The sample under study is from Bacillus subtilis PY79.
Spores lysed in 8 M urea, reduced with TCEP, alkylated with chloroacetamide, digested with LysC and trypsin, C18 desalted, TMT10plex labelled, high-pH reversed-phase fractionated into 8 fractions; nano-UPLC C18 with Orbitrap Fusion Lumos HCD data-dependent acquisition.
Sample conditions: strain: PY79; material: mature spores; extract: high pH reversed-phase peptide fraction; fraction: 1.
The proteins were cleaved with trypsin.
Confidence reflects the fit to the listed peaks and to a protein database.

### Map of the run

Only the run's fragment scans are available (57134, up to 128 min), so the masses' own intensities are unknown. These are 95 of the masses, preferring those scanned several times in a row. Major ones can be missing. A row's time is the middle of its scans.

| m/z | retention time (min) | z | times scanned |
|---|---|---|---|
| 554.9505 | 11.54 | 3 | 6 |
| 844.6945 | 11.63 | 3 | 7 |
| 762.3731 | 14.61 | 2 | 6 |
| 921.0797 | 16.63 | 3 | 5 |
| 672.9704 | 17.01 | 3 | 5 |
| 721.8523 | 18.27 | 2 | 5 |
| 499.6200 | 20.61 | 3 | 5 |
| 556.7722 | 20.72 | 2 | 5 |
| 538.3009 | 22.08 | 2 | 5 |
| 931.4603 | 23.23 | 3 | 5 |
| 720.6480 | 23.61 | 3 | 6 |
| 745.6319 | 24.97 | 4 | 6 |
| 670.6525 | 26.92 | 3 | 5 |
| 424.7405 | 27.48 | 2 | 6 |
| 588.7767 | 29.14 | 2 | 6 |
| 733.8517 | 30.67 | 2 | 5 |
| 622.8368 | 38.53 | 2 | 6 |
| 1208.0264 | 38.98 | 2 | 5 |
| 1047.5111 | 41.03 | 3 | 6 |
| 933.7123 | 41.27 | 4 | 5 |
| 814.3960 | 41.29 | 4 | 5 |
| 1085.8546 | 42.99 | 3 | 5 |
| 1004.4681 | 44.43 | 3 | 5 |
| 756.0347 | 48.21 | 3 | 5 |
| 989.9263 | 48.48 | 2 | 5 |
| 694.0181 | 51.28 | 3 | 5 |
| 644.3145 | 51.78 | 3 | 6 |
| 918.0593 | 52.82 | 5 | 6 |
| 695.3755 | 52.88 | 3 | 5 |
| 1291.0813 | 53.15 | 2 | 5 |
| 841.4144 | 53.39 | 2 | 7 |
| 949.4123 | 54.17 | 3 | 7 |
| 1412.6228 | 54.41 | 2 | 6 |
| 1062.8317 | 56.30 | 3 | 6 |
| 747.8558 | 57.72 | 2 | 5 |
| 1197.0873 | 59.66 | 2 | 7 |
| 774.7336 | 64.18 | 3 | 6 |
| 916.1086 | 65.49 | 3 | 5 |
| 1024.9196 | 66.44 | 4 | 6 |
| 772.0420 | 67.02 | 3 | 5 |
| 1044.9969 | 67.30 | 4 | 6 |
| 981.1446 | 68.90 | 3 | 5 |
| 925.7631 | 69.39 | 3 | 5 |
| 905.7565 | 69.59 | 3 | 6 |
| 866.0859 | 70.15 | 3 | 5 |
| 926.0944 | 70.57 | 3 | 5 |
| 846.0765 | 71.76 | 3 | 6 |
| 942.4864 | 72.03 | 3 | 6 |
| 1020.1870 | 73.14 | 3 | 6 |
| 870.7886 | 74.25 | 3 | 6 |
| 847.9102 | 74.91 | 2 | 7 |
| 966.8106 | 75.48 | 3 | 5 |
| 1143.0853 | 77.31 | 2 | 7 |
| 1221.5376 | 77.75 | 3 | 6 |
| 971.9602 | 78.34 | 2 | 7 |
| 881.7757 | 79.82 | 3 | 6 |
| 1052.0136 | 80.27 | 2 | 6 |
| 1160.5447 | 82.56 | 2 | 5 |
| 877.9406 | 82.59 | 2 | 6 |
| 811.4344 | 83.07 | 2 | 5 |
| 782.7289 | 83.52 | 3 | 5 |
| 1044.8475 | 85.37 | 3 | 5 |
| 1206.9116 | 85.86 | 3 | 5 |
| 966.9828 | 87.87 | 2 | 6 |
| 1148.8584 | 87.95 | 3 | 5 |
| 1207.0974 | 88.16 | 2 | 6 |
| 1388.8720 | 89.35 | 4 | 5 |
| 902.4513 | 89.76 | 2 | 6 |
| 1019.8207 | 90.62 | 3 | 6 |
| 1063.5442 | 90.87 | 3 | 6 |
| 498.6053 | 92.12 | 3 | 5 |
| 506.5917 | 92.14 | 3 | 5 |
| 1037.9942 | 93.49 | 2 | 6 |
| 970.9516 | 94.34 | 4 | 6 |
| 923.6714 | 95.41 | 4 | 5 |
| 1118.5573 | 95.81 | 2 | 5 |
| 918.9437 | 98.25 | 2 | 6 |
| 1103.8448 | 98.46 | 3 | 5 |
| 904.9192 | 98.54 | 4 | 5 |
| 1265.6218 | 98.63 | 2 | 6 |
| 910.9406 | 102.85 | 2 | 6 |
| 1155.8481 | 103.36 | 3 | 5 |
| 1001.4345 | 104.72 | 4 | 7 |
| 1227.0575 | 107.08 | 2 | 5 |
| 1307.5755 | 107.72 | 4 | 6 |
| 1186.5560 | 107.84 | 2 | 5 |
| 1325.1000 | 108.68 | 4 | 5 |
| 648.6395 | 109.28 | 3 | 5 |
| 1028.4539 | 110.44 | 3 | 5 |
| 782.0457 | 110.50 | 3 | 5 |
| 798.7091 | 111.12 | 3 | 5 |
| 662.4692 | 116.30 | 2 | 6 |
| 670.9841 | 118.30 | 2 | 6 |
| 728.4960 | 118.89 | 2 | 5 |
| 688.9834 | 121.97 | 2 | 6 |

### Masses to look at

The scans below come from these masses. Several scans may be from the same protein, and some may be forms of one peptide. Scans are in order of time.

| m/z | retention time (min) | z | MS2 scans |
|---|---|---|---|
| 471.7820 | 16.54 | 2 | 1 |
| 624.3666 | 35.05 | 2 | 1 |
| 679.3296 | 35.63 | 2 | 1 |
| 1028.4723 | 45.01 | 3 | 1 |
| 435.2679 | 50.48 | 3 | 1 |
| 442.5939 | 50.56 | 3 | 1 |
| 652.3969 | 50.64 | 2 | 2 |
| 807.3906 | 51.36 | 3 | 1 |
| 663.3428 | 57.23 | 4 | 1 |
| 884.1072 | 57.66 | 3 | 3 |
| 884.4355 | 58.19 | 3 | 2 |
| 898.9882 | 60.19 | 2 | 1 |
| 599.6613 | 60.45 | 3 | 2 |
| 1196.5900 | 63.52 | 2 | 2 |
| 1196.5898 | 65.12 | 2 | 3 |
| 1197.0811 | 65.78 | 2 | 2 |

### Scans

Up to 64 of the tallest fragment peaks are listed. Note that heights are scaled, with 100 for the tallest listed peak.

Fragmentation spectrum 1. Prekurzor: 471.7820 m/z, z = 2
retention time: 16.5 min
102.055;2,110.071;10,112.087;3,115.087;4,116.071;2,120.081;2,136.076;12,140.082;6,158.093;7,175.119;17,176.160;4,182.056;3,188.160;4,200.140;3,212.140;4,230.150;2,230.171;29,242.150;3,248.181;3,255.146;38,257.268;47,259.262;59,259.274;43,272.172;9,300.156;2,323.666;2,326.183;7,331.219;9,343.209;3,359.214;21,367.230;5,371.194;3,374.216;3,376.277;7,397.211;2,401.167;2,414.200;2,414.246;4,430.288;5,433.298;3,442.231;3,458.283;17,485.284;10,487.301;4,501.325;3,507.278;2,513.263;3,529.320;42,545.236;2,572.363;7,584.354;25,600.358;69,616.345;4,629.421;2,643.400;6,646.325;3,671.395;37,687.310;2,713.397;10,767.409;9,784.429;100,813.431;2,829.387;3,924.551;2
Assignment: [TMT6plex]-EVAAAPR
Match probability: 99%
Also possible: none found
From: Uncharacterized protein YusF (yusF, O32172)
Peak assignments: 175.119 = y1, 272.172 = y2, 343.209 = y3, 414.246 = y4, 485.284 = y5, 584.354 = y6, 359.214 = b1, 458.283 = b2, 529.320 = b3, 600.358 = b4, 671.395 = b5, 158.093 = y1-NH3, 255.146 = y2-NH3, 326.183 = y3-NH3, 331.219 = a1, 430.288 = a2, 501.325 = a3, 572.363 = a4, 643.400 = a5, 242.150 = internal VAA, 102.055 = immonium E, 112.087 = immonium R-NH3, 230.171 = cleaved tag

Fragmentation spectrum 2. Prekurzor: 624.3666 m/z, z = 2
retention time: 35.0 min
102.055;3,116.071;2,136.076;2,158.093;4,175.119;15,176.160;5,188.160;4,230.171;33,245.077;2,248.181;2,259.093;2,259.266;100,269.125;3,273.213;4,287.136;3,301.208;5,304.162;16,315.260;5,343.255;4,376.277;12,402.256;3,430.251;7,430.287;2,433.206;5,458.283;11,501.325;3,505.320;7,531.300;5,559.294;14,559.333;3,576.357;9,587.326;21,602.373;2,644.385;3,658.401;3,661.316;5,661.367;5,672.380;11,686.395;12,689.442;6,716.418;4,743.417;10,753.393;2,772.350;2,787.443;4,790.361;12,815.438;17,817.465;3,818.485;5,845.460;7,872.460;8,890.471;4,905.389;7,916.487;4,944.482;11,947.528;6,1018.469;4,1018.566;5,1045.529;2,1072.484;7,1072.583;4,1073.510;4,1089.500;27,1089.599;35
Assignment: [TMT6plex]-AEELAEK[TMT6plex]
Match probability: 99%
Also possible: none found
From: Cysteine synthase (cysK, P37887)
Peak assignments: 376.277 = y1, 505.320 = y2, 576.357 = y3, 689.442 = y4, 818.485 = y5, 947.528 = y6, 301.208 = b1, 430.251 = b2, 559.294 = b3, 672.380 = b4, 743.417 = b5, 872.460 = b6, 559.333 = y3-NH3, 273.213 = a1, 402.256 = a2, 531.300 = a3, 644.385 = a4, 102.055 = immonium E, 230.171 = cleaved tag
Probable co-eluting peptide: [TMT6plex]-LDEVEEER (2+), giving 175.119 = y1, 304.162 = y2, 433.206 = y3, 458.283 = b2, 587.326 = b3, 661.316 = y5, 686.395 = b4, 790.361 = y6, 815.438 = b5, 905.389 = y7, 944.482 = b6

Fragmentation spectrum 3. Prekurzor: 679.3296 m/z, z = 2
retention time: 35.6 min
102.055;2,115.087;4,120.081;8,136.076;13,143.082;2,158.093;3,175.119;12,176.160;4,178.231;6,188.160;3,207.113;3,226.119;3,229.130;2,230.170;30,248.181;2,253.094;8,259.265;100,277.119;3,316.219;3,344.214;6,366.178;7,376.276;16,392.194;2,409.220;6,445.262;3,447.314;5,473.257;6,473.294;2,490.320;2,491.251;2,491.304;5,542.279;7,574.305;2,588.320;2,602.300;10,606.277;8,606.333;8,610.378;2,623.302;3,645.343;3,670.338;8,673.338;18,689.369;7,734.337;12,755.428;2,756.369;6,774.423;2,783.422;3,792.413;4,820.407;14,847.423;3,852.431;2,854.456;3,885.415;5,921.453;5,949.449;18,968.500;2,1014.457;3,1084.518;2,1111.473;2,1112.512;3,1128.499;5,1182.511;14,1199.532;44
Assignment: [TMT6plex]-NEEAFEYAR
Match probability: 99%
Also possible: none found
From: Cysteine synthase (cysK, P37887)
Peak assignments: 175.119 = y1, 409.220 = y3, 756.369 = y6, 885.415 = y7, 1014.457 = y8, 344.214 = b1, 473.257 = b2, 602.300 = b3, 673.338 = b4, 820.407 = b5, 949.449 = b6, 1112.512 = b7, 158.093 = y1-NH3, 229.130 = y2-NH3, 392.194 = y3-NH3, 316.219 = a1, 445.262 = a2, 574.305 = a3, 645.343 = a4, 792.413 = a5, 921.453 = a6, 1084.518 = a7, 102.055 = immonium E, 120.081 = immonium F, 136.076 = immonium Y, 230.170 = cleaved tag
Probable co-eluting peptide: [TMT6plex]-NM[Oxidation]DQIANSYM[Oxidation]DDK[TMT6plex] (3+), giving 376.276 = y1, 491.251 = b2, 491.304 = y2, 606.277 = b3, 606.333 = y3, 734.337 = b4, 847.423 = b5

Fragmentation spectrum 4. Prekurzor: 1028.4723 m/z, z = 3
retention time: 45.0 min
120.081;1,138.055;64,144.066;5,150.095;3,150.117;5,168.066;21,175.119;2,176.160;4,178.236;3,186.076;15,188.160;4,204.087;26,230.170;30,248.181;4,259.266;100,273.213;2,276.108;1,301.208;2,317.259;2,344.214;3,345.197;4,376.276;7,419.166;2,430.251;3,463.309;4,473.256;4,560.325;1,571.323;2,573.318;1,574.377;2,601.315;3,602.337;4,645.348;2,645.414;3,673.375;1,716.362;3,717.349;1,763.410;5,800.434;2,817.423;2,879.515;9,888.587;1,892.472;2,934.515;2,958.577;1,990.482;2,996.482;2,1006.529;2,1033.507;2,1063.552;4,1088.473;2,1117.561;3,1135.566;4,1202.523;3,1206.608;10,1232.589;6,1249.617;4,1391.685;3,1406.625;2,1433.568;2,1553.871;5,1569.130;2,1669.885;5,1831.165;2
Assignment: no reliable match

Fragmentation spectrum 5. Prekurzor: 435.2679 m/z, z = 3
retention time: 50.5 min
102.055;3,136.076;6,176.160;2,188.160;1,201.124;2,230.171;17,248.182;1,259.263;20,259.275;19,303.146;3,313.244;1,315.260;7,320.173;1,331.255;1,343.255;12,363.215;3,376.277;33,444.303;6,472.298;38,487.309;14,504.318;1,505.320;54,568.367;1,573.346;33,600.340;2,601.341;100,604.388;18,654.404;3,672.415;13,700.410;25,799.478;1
Assignment: [TMT6plex]-IEEVVEK[TMT6plex]
Match probability: 99%
Also possible: none found
From: ATP synthase subunit beta (atpD, P37809)
Peak assignments: 376.277 = y1, 505.320 = y2, 604.388 = y3, 343.255 = b1, 472.298 = b2, 601.341 = b3, 700.410 = b4, 799.478 = b5, 487.309 = y2-H2O, 315.260 = a1, 444.303 = a2, 573.346 = a3, 672.415 = a4, 102.055 = immonium E, 230.171 = cleaved tag

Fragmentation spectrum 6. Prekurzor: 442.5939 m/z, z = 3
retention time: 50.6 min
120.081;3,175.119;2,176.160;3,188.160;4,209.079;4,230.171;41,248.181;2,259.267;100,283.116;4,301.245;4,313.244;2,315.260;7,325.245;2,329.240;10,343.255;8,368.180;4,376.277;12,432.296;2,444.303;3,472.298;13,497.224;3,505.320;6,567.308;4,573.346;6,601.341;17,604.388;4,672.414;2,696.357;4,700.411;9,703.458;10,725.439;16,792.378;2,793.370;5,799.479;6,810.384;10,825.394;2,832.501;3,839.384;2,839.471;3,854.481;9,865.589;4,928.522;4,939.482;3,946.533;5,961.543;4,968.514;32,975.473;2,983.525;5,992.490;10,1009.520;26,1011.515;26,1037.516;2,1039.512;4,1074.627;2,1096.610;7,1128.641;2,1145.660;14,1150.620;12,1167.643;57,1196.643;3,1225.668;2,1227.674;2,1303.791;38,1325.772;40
Relative to scan 5, this peptide measures about 21.98 Da heavier. Recurring here: that scan's b1, b2, b3, b4, b5 and y1.
Assignment: [TMT6plex]-IEEVVEK[TMT6plex] and a sodium ion in place of a proton (+21.982 Da), position not fixed by the fragments
Match probability: 90%
Also possible: none found
From: ATP synthase subunit beta (atpD, P37809)
Peak assignments: 376.277 = y1, 725.439 = y4, 854.481 = y5, 983.525 = y6, 343.255 = b1, 472.298 = b2, 601.341 = b3, 700.411 = b4, 799.479 = b5, 315.260 = a1, 444.303 = a2, 573.346 = a3, 672.414 = a4, 1325.772 = precursor, 230.171 = cleaved tag

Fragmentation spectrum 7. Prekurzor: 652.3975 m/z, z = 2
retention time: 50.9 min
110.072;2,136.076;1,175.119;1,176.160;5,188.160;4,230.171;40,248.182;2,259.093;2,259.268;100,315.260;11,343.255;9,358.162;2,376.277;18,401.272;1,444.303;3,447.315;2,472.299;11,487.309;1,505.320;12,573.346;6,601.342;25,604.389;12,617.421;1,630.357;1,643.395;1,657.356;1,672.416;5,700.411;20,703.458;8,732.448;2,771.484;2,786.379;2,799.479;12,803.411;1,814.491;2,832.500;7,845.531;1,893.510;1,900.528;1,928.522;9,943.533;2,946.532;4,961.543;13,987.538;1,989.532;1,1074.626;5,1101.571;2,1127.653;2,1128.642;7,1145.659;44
Same neutral mass as scan 5, in a different charge state and at about the same time. The peaks in common include that scan's b1, b2, b3, b4, b5, y1, y2 and y3.
Assignment: [TMT6plex]-IEEVVEK[TMT6plex]
Match probability: 99%
Also possible: none found
From: ATP synthase subunit beta (atpD, P37809)
Peak assignments: 376.277 = y1, 505.320 = y2, 604.389 = y3, 703.458 = y4, 832.500 = y5, 961.543 = y6, 343.255 = b1, 472.299 = b2, 601.342 = b3, 700.411 = b4, 799.479 = b5, 928.522 = b6, 487.309 = y2-H2O, 814.491 = y5-H2O, 943.533 = y6-H2O, 315.260 = a1, 444.303 = a2, 573.346 = a3, 672.416 = a4, 771.484 = a5, 900.528 = a6, 643.395 = precursor-H2O^2+, 259.093 = internal EE, 358.162 = internal EEV, 230.171 = cleaved tag

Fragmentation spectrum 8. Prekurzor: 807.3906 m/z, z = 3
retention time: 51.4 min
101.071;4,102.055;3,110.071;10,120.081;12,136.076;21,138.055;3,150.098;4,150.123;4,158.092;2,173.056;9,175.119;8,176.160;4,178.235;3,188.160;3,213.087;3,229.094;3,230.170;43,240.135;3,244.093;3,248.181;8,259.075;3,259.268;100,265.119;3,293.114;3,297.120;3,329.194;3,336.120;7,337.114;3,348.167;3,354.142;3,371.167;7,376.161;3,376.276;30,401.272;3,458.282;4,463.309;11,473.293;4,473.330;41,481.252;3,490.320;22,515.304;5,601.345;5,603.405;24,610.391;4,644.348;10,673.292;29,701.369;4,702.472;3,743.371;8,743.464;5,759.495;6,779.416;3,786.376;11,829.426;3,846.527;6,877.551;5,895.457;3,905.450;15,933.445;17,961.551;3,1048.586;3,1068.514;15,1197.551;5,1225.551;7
Assignment: TREGNDLFYEM[Oxidation]SDSGVINK[TMT6plex]
Match probability: 99%
Also possible: none found
From: ATP synthase subunit beta (atpD, P37809)
Peak assignments: 376.276 = y1, 490.320 = y2, 603.405 = y3, 702.472 = y4, 759.495 = y5, 846.527 = y6, 961.551 = y7, 1048.586 = y8, 673.292 = b6, 786.376 = b7, 933.445 = b8, 1225.551 = b10, 473.293 = y2-NH3, 905.450 = a8, 1197.551 = a10, 102.055 = immonium E, 120.081 = immonium F, 136.076 = immonium Y, 230.170 = cleaved tag

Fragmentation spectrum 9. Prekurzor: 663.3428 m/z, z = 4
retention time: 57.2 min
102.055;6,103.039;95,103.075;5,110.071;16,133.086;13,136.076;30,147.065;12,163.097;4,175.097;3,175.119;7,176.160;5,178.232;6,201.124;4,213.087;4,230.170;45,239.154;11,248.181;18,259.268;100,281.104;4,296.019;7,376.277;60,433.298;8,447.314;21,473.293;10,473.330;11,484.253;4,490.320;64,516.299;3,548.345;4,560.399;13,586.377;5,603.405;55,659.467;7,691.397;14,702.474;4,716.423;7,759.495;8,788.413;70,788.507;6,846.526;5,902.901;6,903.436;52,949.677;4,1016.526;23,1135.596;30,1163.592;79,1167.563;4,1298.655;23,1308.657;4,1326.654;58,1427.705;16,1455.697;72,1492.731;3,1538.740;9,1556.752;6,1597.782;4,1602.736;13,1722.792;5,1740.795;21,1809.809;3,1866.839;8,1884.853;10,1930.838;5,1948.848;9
Compared with scan 8, the neutral mass is about 230.19 Da heavier. Recurring here: scan 8's y1, y2, y3, y4, y5 and y6.
Assignment: [TMT6plex]-TREGN[Deamidated]DLFYEM[Oxidation]SDSGVINK[TMT6plex]
Match probability: 85%
Also possible: none found
From: ATP synthase subunit beta (atpD, P37809)
Peak assignments: 376.277 = y1, 490.320 = y2, 603.405 = y3, 702.474 = y4, 759.495 = y5, 846.526 = y6, 788.413 = b5, 903.436 = b6, 1016.526 = b7, 1163.592 = b8, 1326.654 = b9, 1455.697 = b10, 1602.736 = b11, 902.901 = b13^2+, 1948.848 = b15, 473.293 = y2-NH3, 586.377 = y3-NH3, 1308.657 = b9-H2O, 1538.740 = b11-CH4SO, 1740.795 = b13-CH4SO, 1884.853 = b15-CH4SO, 1930.838 = b15-H2O, 1135.596 = a8, 1298.655 = a9, 1427.705 = a10, 102.055 = immonium E, 136.076 = immonium Y, 230.170 = cleaved tag

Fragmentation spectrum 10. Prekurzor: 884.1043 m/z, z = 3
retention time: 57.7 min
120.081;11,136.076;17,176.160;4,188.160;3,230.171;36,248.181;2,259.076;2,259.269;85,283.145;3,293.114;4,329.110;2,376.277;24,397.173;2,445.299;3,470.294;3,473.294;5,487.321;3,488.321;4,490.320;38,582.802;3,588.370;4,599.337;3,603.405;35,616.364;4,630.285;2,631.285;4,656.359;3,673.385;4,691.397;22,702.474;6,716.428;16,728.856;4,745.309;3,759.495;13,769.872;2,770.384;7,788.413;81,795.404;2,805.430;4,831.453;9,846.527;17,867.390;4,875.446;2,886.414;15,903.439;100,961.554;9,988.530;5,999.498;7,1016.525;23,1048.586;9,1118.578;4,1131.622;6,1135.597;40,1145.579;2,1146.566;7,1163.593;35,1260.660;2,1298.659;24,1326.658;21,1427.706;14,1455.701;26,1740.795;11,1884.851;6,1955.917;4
The same neutral mass as scan 9, at another charge and at about the same time. Shared peaks include that scan's b9, b10, y1, y2, y3, y4, y5 and y6.
Assignment: [TMT6plex]-TREGN[Deamidated]DLFYEM[Oxidation]SDSGVINK[TMT6plex]
Match probability: 99%
Also possible: none found
From: ATP synthase subunit beta (atpD, P37809)
Peak assignments: 376.277 = y1, 490.320 = y2, 603.405 = y3, 702.474 = y4, 759.495 = y5, 846.527 = y6, 961.554 = y7, 1048.586 = y8, 487.321 = b2, 616.364 = b3, 673.385 = b4, 788.413 = b5, 903.439 = b6, 1016.525 = b7, 1163.593 = b8, 1326.658 = b9, 1455.701 = b10, 473.294 = y2-NH3, 1131.622 = y9-CH4SO, 1260.660 = y10-CH4SO, 470.294 = b2-NH3, 599.337 = b3-NH3, 656.359 = b4-NH3, 886.414 = b6-NH3, 999.498 = b7-NH3, 1145.579 = b8-H2O, 1146.566 = b8-NH3, 1740.795 = b13-CH4SO, 1884.851 = b15-CH4SO, 588.370 = a3, 875.446 = a6, 988.530 = a7, 1135.597 = a8, 1298.659 = a9, 1427.706 = a10, 293.114 = internal YE, 120.081 = immonium F, 136.076 = immonium Y, 230.171 = cleaved tag

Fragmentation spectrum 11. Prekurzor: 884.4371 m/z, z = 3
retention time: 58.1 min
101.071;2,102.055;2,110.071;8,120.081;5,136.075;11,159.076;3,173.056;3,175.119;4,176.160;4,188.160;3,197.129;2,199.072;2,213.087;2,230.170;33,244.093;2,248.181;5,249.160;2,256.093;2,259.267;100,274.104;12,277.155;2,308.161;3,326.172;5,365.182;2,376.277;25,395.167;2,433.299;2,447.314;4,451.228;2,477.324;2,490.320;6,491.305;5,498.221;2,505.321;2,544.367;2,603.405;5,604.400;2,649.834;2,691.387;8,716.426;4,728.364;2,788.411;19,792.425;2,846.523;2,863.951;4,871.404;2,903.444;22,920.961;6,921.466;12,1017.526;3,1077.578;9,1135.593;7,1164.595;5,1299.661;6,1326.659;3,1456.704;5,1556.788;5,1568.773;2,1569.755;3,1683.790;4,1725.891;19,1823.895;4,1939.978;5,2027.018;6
Assignment: [TMT6plex]-TREGN[Deamidated]DLFYEM[Oxidation]SDSGVINK[TMT6plex] at M+1
Match probability: 75%
Also possible: none found
From: ATP synthase subunit beta (atpD, P37809), if the peptide is right
Peak assignments: 376.277 = y1, 490.320 = y2, 603.405 = y3, 846.523 = y6, 788.411 = b5, 903.444 = b6, 1326.659 = b9, 102.055 = immonium E, 120.081 = immonium F, 136.075 = immonium Y, 230.170 = cleaved tag

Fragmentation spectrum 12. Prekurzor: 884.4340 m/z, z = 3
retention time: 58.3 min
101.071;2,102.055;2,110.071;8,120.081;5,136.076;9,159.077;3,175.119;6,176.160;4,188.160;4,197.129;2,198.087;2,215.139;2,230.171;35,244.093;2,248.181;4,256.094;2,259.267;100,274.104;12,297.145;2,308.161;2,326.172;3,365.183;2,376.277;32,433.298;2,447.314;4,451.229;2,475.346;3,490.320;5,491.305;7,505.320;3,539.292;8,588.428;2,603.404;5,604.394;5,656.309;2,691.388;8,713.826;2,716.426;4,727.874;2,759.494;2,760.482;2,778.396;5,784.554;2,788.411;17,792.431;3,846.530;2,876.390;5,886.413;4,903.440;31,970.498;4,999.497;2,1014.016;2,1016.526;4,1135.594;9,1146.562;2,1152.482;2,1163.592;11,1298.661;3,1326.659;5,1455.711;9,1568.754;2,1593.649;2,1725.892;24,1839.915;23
Assignment: [TMT6plex]-TREGN[Deamidated]DLFYEM[Oxidation]SDSGVINK[TMT6plex] at M+1
Match probability: 70%
Also possible: [TMT6plex]-TREGN[Deamidated]DLFYEM[Oxidation]SDSGVIN[Deamidated]K[TMT6plex] - 20%
Deamidation and a 13C precursor both add about 1 Da.
From: ATP synthase subunit beta (atpD, P37809)
Peak assignments for the first candidate: 376.277 = y1, 490.320 = y2, 603.404 = y3, 759.494 = y5, 846.530 = y6, 788.411 = b5, 903.440 = b6, 1016.526 = b7, 1163.592 = b8, 1326.659 = b9, 1455.711 = b10, 886.413 = b6-NH3, 999.497 = b7-NH3, 1146.562 = b8-NH3, 1135.594 = a8, 1298.661 = a9, 102.055 = immonium E, 120.081 = immonium F, 136.076 = immonium Y, 230.171 = cleaved tag

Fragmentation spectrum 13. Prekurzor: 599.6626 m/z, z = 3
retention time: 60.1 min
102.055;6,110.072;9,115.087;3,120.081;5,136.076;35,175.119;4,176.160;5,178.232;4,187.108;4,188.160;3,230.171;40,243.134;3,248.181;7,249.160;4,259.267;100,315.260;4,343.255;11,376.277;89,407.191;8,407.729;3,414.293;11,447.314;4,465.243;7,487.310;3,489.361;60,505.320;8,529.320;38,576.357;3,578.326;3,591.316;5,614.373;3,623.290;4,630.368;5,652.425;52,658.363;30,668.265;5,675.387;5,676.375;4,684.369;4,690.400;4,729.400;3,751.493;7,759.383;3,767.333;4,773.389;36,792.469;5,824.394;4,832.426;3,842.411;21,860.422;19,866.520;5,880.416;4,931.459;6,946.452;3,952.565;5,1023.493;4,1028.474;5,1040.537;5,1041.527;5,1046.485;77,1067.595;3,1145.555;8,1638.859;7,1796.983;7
Assignment: [TMT6plex]-LADEN[Deamidated]SADVYLK[TMT6plex]
Match probability: 99%
Also possible: none found
From: Cysteine synthase (cysK, P37887)
Peak assignments: 376.277 = y1, 489.361 = y2, 652.425 = y3, 751.493 = y4, 866.520 = y5, 343.255 = b1, 414.293 = b2, 529.320 = b3, 658.363 = b4, 773.389 = b5, 860.422 = b6, 931.459 = b7, 1046.485 = b8, 1145.555 = b9, 842.411 = b6-H2O, 1028.474 = b8-H2O, 315.260 = a1, 630.368 = a4, 832.426 = a6, 1796.983 = precursor, 102.055 = immonium E, 136.076 = immonium Y, 230.171 = cleaved tag

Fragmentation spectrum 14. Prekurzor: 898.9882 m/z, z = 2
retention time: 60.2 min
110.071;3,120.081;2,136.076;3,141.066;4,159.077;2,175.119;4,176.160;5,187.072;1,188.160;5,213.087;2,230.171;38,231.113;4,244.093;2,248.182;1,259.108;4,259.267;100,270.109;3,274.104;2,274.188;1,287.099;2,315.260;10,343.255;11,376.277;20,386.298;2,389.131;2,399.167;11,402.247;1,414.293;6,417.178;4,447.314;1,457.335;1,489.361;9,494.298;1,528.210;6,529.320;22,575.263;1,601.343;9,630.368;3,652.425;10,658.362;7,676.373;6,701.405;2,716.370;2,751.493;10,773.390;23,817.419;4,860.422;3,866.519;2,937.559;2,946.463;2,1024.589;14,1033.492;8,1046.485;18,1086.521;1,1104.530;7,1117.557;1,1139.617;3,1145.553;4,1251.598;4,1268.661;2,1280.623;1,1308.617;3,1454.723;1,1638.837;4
The same neutral mass as scan 13, in a different charge state and at about the same time. The peaks in common include scan 13's b6, b8, b9, y1, y2, y3, y4 and y5.
Assignment: [TMT6plex]-LADEN[Deamidated]SADVYLK[TMT6plex]
Match probability: 99%
Also possible: none found
From: Cysteine synthase (cysK, P37887)
Peak assignments: 376.277 = y1, 489.361 = y2, 652.425 = y3, 751.493 = y4, 866.519 = y5, 937.559 = y6, 1024.589 = y7, 1139.617 = y8, 1268.661 = y9, 1454.723 = y11, 343.255 = b1, 414.293 = b2, 529.320 = b3, 658.362 = b4, 773.390 = b5, 860.422 = b6, 1046.485 = b8, 1145.553 = b9, 1308.617 = b10, 315.260 = a1, 386.298 = a2, 630.368 = a4, 1117.557 = a9, 1280.623 = a10, 141.066 = internal SA-H2O, 159.077 = internal SA, 187.072 = internal AD, 274.104 = internal N[Deamidated]SA, 389.131 = internal N[Deamidated]SAD, 136.076 = immonium Y, 230.171 = cleaved tag

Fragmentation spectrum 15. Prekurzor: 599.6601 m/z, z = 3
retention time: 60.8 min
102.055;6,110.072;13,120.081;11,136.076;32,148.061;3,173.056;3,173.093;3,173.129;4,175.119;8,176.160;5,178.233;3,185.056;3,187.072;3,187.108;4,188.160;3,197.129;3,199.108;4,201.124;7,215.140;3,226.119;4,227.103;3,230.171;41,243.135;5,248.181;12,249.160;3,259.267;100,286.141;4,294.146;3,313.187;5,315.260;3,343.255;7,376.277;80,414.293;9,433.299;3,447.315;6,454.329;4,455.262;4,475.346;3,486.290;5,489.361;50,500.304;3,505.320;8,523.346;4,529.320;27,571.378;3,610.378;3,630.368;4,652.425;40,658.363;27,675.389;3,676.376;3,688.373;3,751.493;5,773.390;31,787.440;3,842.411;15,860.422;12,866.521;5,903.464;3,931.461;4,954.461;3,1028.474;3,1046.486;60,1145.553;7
The same neutral mass as scan 14, at another charge. Recurring here: that scan's b6, b8, b9, y1, y2, y3, y4 and y5.
Assignment: [TMT6plex]-LADEN[Deamidated]SADVYLK[TMT6plex]
Match probability: 99%
Also possible: none found
From: Cysteine synthase (cysK, P37887)
Peak assignments: 376.277 = y1, 489.361 = y2, 652.425 = y3, 751.493 = y4, 866.521 = y5, 343.255 = b1, 414.293 = b2, 529.320 = b3, 658.363 = b4, 773.390 = b5, 860.422 = b6, 931.461 = b7, 1046.486 = b8, 1145.553 = b9, 842.411 = b6-H2O, 1028.474 = b8-H2O, 315.260 = a1, 630.368 = a4, 903.464 = a7, 187.072 = internal AD, 286.141 = internal ADV, 102.055 = immonium E, 136.076 = immonium Y, 230.171 = cleaved tag

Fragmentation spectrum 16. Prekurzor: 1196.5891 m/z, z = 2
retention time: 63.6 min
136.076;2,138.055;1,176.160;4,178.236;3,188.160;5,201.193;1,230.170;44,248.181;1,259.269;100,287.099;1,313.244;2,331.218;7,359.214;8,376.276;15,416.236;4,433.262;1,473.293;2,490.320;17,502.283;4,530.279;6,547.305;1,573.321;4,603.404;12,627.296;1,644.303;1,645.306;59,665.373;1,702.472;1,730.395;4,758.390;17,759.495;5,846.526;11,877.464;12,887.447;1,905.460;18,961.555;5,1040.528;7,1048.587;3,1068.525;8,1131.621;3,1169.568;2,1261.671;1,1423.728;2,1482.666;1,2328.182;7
Against scan 8, this peptide measures about 27.99 Da lighter. Recurring here: that scan's y1, y2, y3, y4, y5, y6, y7 and y8. Shifted by that mass: that scan's b6 to 645.306 (b4 here), b7 to 758.390 (b5 here), b8 to 905.460 (b6 here).
Assignment: [TMT6plex]-EGNDLFYEM[Oxidation]SDSGVINK[TMT6plex]
Match probability: 99%
Also possible: none found
From: ATP synthase subunit beta (atpD, P37809)
Peak assignments: 376.276 = y1, 490.320 = y2, 603.404 = y3, 702.472 = y4, 759.495 = y5, 846.526 = y6, 961.555 = y7, 1048.587 = y8, 359.214 = b1, 416.236 = b2, 530.279 = b3, 645.306 = b4, 758.390 = b5, 905.460 = b6, 1068.525 = b7, 473.293 = y2-NH3, 1131.621 = y9-CH4SO, 1423.728 = y11-CH4SO, 627.296 = b4-H2O, 887.447 = b6-H2O, 1482.666 = b11-CH4SO, 331.218 = a1, 502.283 = a3, 730.395 = a5, 877.464 = a6, 1040.528 = a7, 287.099 = internal GND, 136.076 = immonium Y, 230.170 = cleaved tag

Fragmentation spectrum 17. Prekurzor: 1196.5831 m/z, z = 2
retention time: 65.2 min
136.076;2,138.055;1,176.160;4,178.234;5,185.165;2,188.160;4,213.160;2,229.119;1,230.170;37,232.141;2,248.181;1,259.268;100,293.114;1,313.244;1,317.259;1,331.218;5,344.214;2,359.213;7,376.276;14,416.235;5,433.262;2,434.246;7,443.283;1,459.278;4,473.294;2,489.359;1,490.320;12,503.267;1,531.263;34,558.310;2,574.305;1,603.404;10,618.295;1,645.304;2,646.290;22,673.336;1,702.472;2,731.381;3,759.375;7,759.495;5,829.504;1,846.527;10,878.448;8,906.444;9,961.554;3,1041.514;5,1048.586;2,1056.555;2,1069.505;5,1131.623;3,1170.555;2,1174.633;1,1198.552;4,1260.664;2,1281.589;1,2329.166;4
Same precursor as scan 16, but 2 min later. Recurring here: that scan's y1, y2, y3, y4, y5, y6, y7 and y8.
Assignment: [TMT6plex]-EGNDLFYEM[Oxidation]SDSGVINK[TMT6plex]
Match probability: 85%
Also possible: [TMT6plex]-EGDNLFYEM[Oxidation]SDSGVINK[TMT6plex] - 5%
The order of two neighbouring residues is in doubt.
From: ATP synthase subunit beta (atpD, P37809)
Peak assignments for the first candidate: 376.276 = y1, 490.320 = y2, 603.404 = y3, 702.472 = y4, 759.495 = y5, 846.527 = y6, 961.554 = y7, 1048.586 = y8, 359.213 = b1, 416.235 = b2, 645.304 = b4, 473.294 = y2-NH3, 829.504 = y6-NH3, 1131.623 = y9-CH4SO, 1260.664 = y10-CH4SO, 331.218 = a1, 136.076 = immonium Y, 230.170 = cleaved tag

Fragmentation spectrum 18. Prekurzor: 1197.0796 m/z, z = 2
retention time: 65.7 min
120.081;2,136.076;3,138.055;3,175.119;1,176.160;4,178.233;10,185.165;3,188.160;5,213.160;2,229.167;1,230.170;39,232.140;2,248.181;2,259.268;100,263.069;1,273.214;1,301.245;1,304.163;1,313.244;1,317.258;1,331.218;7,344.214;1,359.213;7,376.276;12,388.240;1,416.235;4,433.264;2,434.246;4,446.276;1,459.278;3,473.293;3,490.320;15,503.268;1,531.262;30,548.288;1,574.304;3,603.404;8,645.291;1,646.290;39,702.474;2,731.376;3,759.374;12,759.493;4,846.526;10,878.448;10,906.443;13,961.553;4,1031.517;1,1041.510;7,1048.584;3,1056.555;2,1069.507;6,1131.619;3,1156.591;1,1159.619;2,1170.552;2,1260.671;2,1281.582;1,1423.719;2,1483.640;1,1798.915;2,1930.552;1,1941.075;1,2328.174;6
Compared with scan 16, this peptide measures about 0.98 Da heavier. The peaks in common include scan 16's y1, y2, y3, y4, y5, y6, y7 and y8. Moved by the same mass: scan 16's b3 to 531.262, b4 to 646.290, b5 to 759.374, b6 to 906.443, b7 to 1069.507.
Assignment: [TMT6plex]-EGN[Deamidated]DLFYEM[Oxidation]SDSGVINK[TMT6plex]
Match probability: 98%
Also possible: none found
From: ATP synthase subunit beta (atpD, P37809)
Peak assignments: 376.276 = y1, 490.320 = y2, 603.404 = y3, 702.474 = y4, 759.493 = y5, 846.526 = y6, 961.553 = y7, 1048.584 = y8, 359.213 = b1, 416.235 = b2, 531.262 = b3, 646.290 = b4, 759.374 = b5, 906.443 = b6, 1069.507 = b7, 473.293 = y2-NH3, 1131.619 = y9-CH4SO, 1260.671 = y10-CH4SO, 1798.915 = y14-CH4SO, 1281.582 = b9-CH4SO, 1483.640 = b11-CH4SO, 331.218 = a1, 388.240 = a2, 503.268 = a3, 731.376 = a5, 878.448 = a6, 1041.510 = a7, 185.165 = internal VI-CO, 213.160 = internal VI, 120.081 = immonium F, 136.076 = immonium Y, 230.170 = cleaved tag

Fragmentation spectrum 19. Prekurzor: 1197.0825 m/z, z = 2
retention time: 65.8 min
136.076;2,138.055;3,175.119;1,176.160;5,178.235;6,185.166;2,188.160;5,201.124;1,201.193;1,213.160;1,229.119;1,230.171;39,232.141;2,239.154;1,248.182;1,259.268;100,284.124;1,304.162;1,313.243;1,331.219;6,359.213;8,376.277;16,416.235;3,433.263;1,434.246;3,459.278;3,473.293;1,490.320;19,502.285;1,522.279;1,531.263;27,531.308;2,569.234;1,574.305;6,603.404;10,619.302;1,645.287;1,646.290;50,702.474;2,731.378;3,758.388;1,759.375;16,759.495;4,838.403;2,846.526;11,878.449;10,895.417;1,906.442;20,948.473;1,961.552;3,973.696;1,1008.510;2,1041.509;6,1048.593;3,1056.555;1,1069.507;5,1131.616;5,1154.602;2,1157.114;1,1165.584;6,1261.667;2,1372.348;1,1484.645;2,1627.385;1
The same precursor as scan 18 and at about the same time. Recurring here: scan 18's y1, y2, y3, y4, y5, y6, y7 and y8.
Assignment: [TMT6plex]-EGN[Deamidated]DLFYEM[Oxidation]SDSGVINK[TMT6plex]
Match probability: 99%
Also possible: none found
From: ATP synthase subunit beta (atpD, P37809)
Peak assignments: 376.277 = y1, 490.320 = y2, 603.404 = y3, 702.474 = y4, 759.495 = y5, 846.526 = y6, 961.552 = y7, 1048.593 = y8, 359.213 = b1, 416.235 = b2, 531.263 = b3, 646.290 = b4, 759.375 = b5, 906.442 = b6, 1069.507 = b7, 473.293 = y2-NH3, 1131.616 = y9-CH4SO, 331.219 = a1, 731.378 = a5, 878.449 = a6, 1041.509 = a7, 185.166 = internal VI-CO, 201.124 = internal DL-CO, 213.160 = internal VI, 229.119 = internal DL, 136.076 = immonium Y, 230.171 = cleaved tag

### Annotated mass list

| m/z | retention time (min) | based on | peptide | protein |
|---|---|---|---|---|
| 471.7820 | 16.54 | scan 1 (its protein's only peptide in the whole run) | [TMT6plex]-EVAAAPR | yusF (rests on one peptide) |
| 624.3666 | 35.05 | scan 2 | [TMT6plex]-AEELAEK[TMT6plex] | cysK |
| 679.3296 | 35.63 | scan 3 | [TMT6plex]-NEEAFEYAR | cysK |
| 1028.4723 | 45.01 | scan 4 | unknown | - |
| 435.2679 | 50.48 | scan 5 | [TMT6plex]-IEEVVEK[TMT6plex] | atpD |
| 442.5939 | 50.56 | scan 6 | [TMT6plex]-IEEVVEK[TMT6plex] with a sodium ion in place of a proton (+21.982 Da) (unlocalised) | atpD |
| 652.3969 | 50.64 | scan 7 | [TMT6plex]-IEEVVEK[TMT6plex] | atpD |
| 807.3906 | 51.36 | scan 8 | TREGNDLFYEM[Oxidation]SDSGVINK[TMT6plex] | atpD |
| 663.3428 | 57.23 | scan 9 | [TMT6plex]-TREGN[Deamidated]DLFYEM[Oxidation]SDSGVINK[TMT6plex] | atpD |
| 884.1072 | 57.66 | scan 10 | [TMT6plex]-TREGN[Deamidated]DLFYEM[Oxidation]SDSGVINK[TMT6plex] | atpD |
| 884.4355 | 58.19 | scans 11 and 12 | [TMT6plex]-TREGN[Deamidated]DLFYEM[Oxidation]SDSGVINK[TMT6plex] at M+1 (uncertain) | atpD, if the peptide is right |
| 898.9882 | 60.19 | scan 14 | [TMT6plex]-LADEN[Deamidated]SADVYLK[TMT6plex] | cysK |
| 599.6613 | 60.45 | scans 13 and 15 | [TMT6plex]-LADEN[Deamidated]SADVYLK[TMT6plex] | cysK |
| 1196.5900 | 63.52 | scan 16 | [TMT6plex]-EGNDLFYEM[Oxidation]SDSGVINK[TMT6plex] | atpD |
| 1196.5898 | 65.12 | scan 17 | [TMT6plex]-EGNDLFYEM[Oxidation]SDSGVINK[TMT6plex] | atpD |
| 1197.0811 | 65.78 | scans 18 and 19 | [TMT6plex]-EGN[Deamidated]DLFYEM[Oxidation]SDSGVINK[TMT6plex] | atpD |

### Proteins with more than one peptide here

- Scans 2, 3, 13, 14 and 15: 3 peptides of Cysteine synthase (cysK, P37887). These scans cover residues 23-34, 130-136 and 246-254 of its 308 residues.
- Scans 5, 6, 7, 8, 9, 10, 12, 16, 17, 18 and 19: 3 peptides of ATP synthase subunit beta (atpD, P37809). These scans cover residues 192-210 and 459-465 of its 473 residues. Scan 11 may belong here too.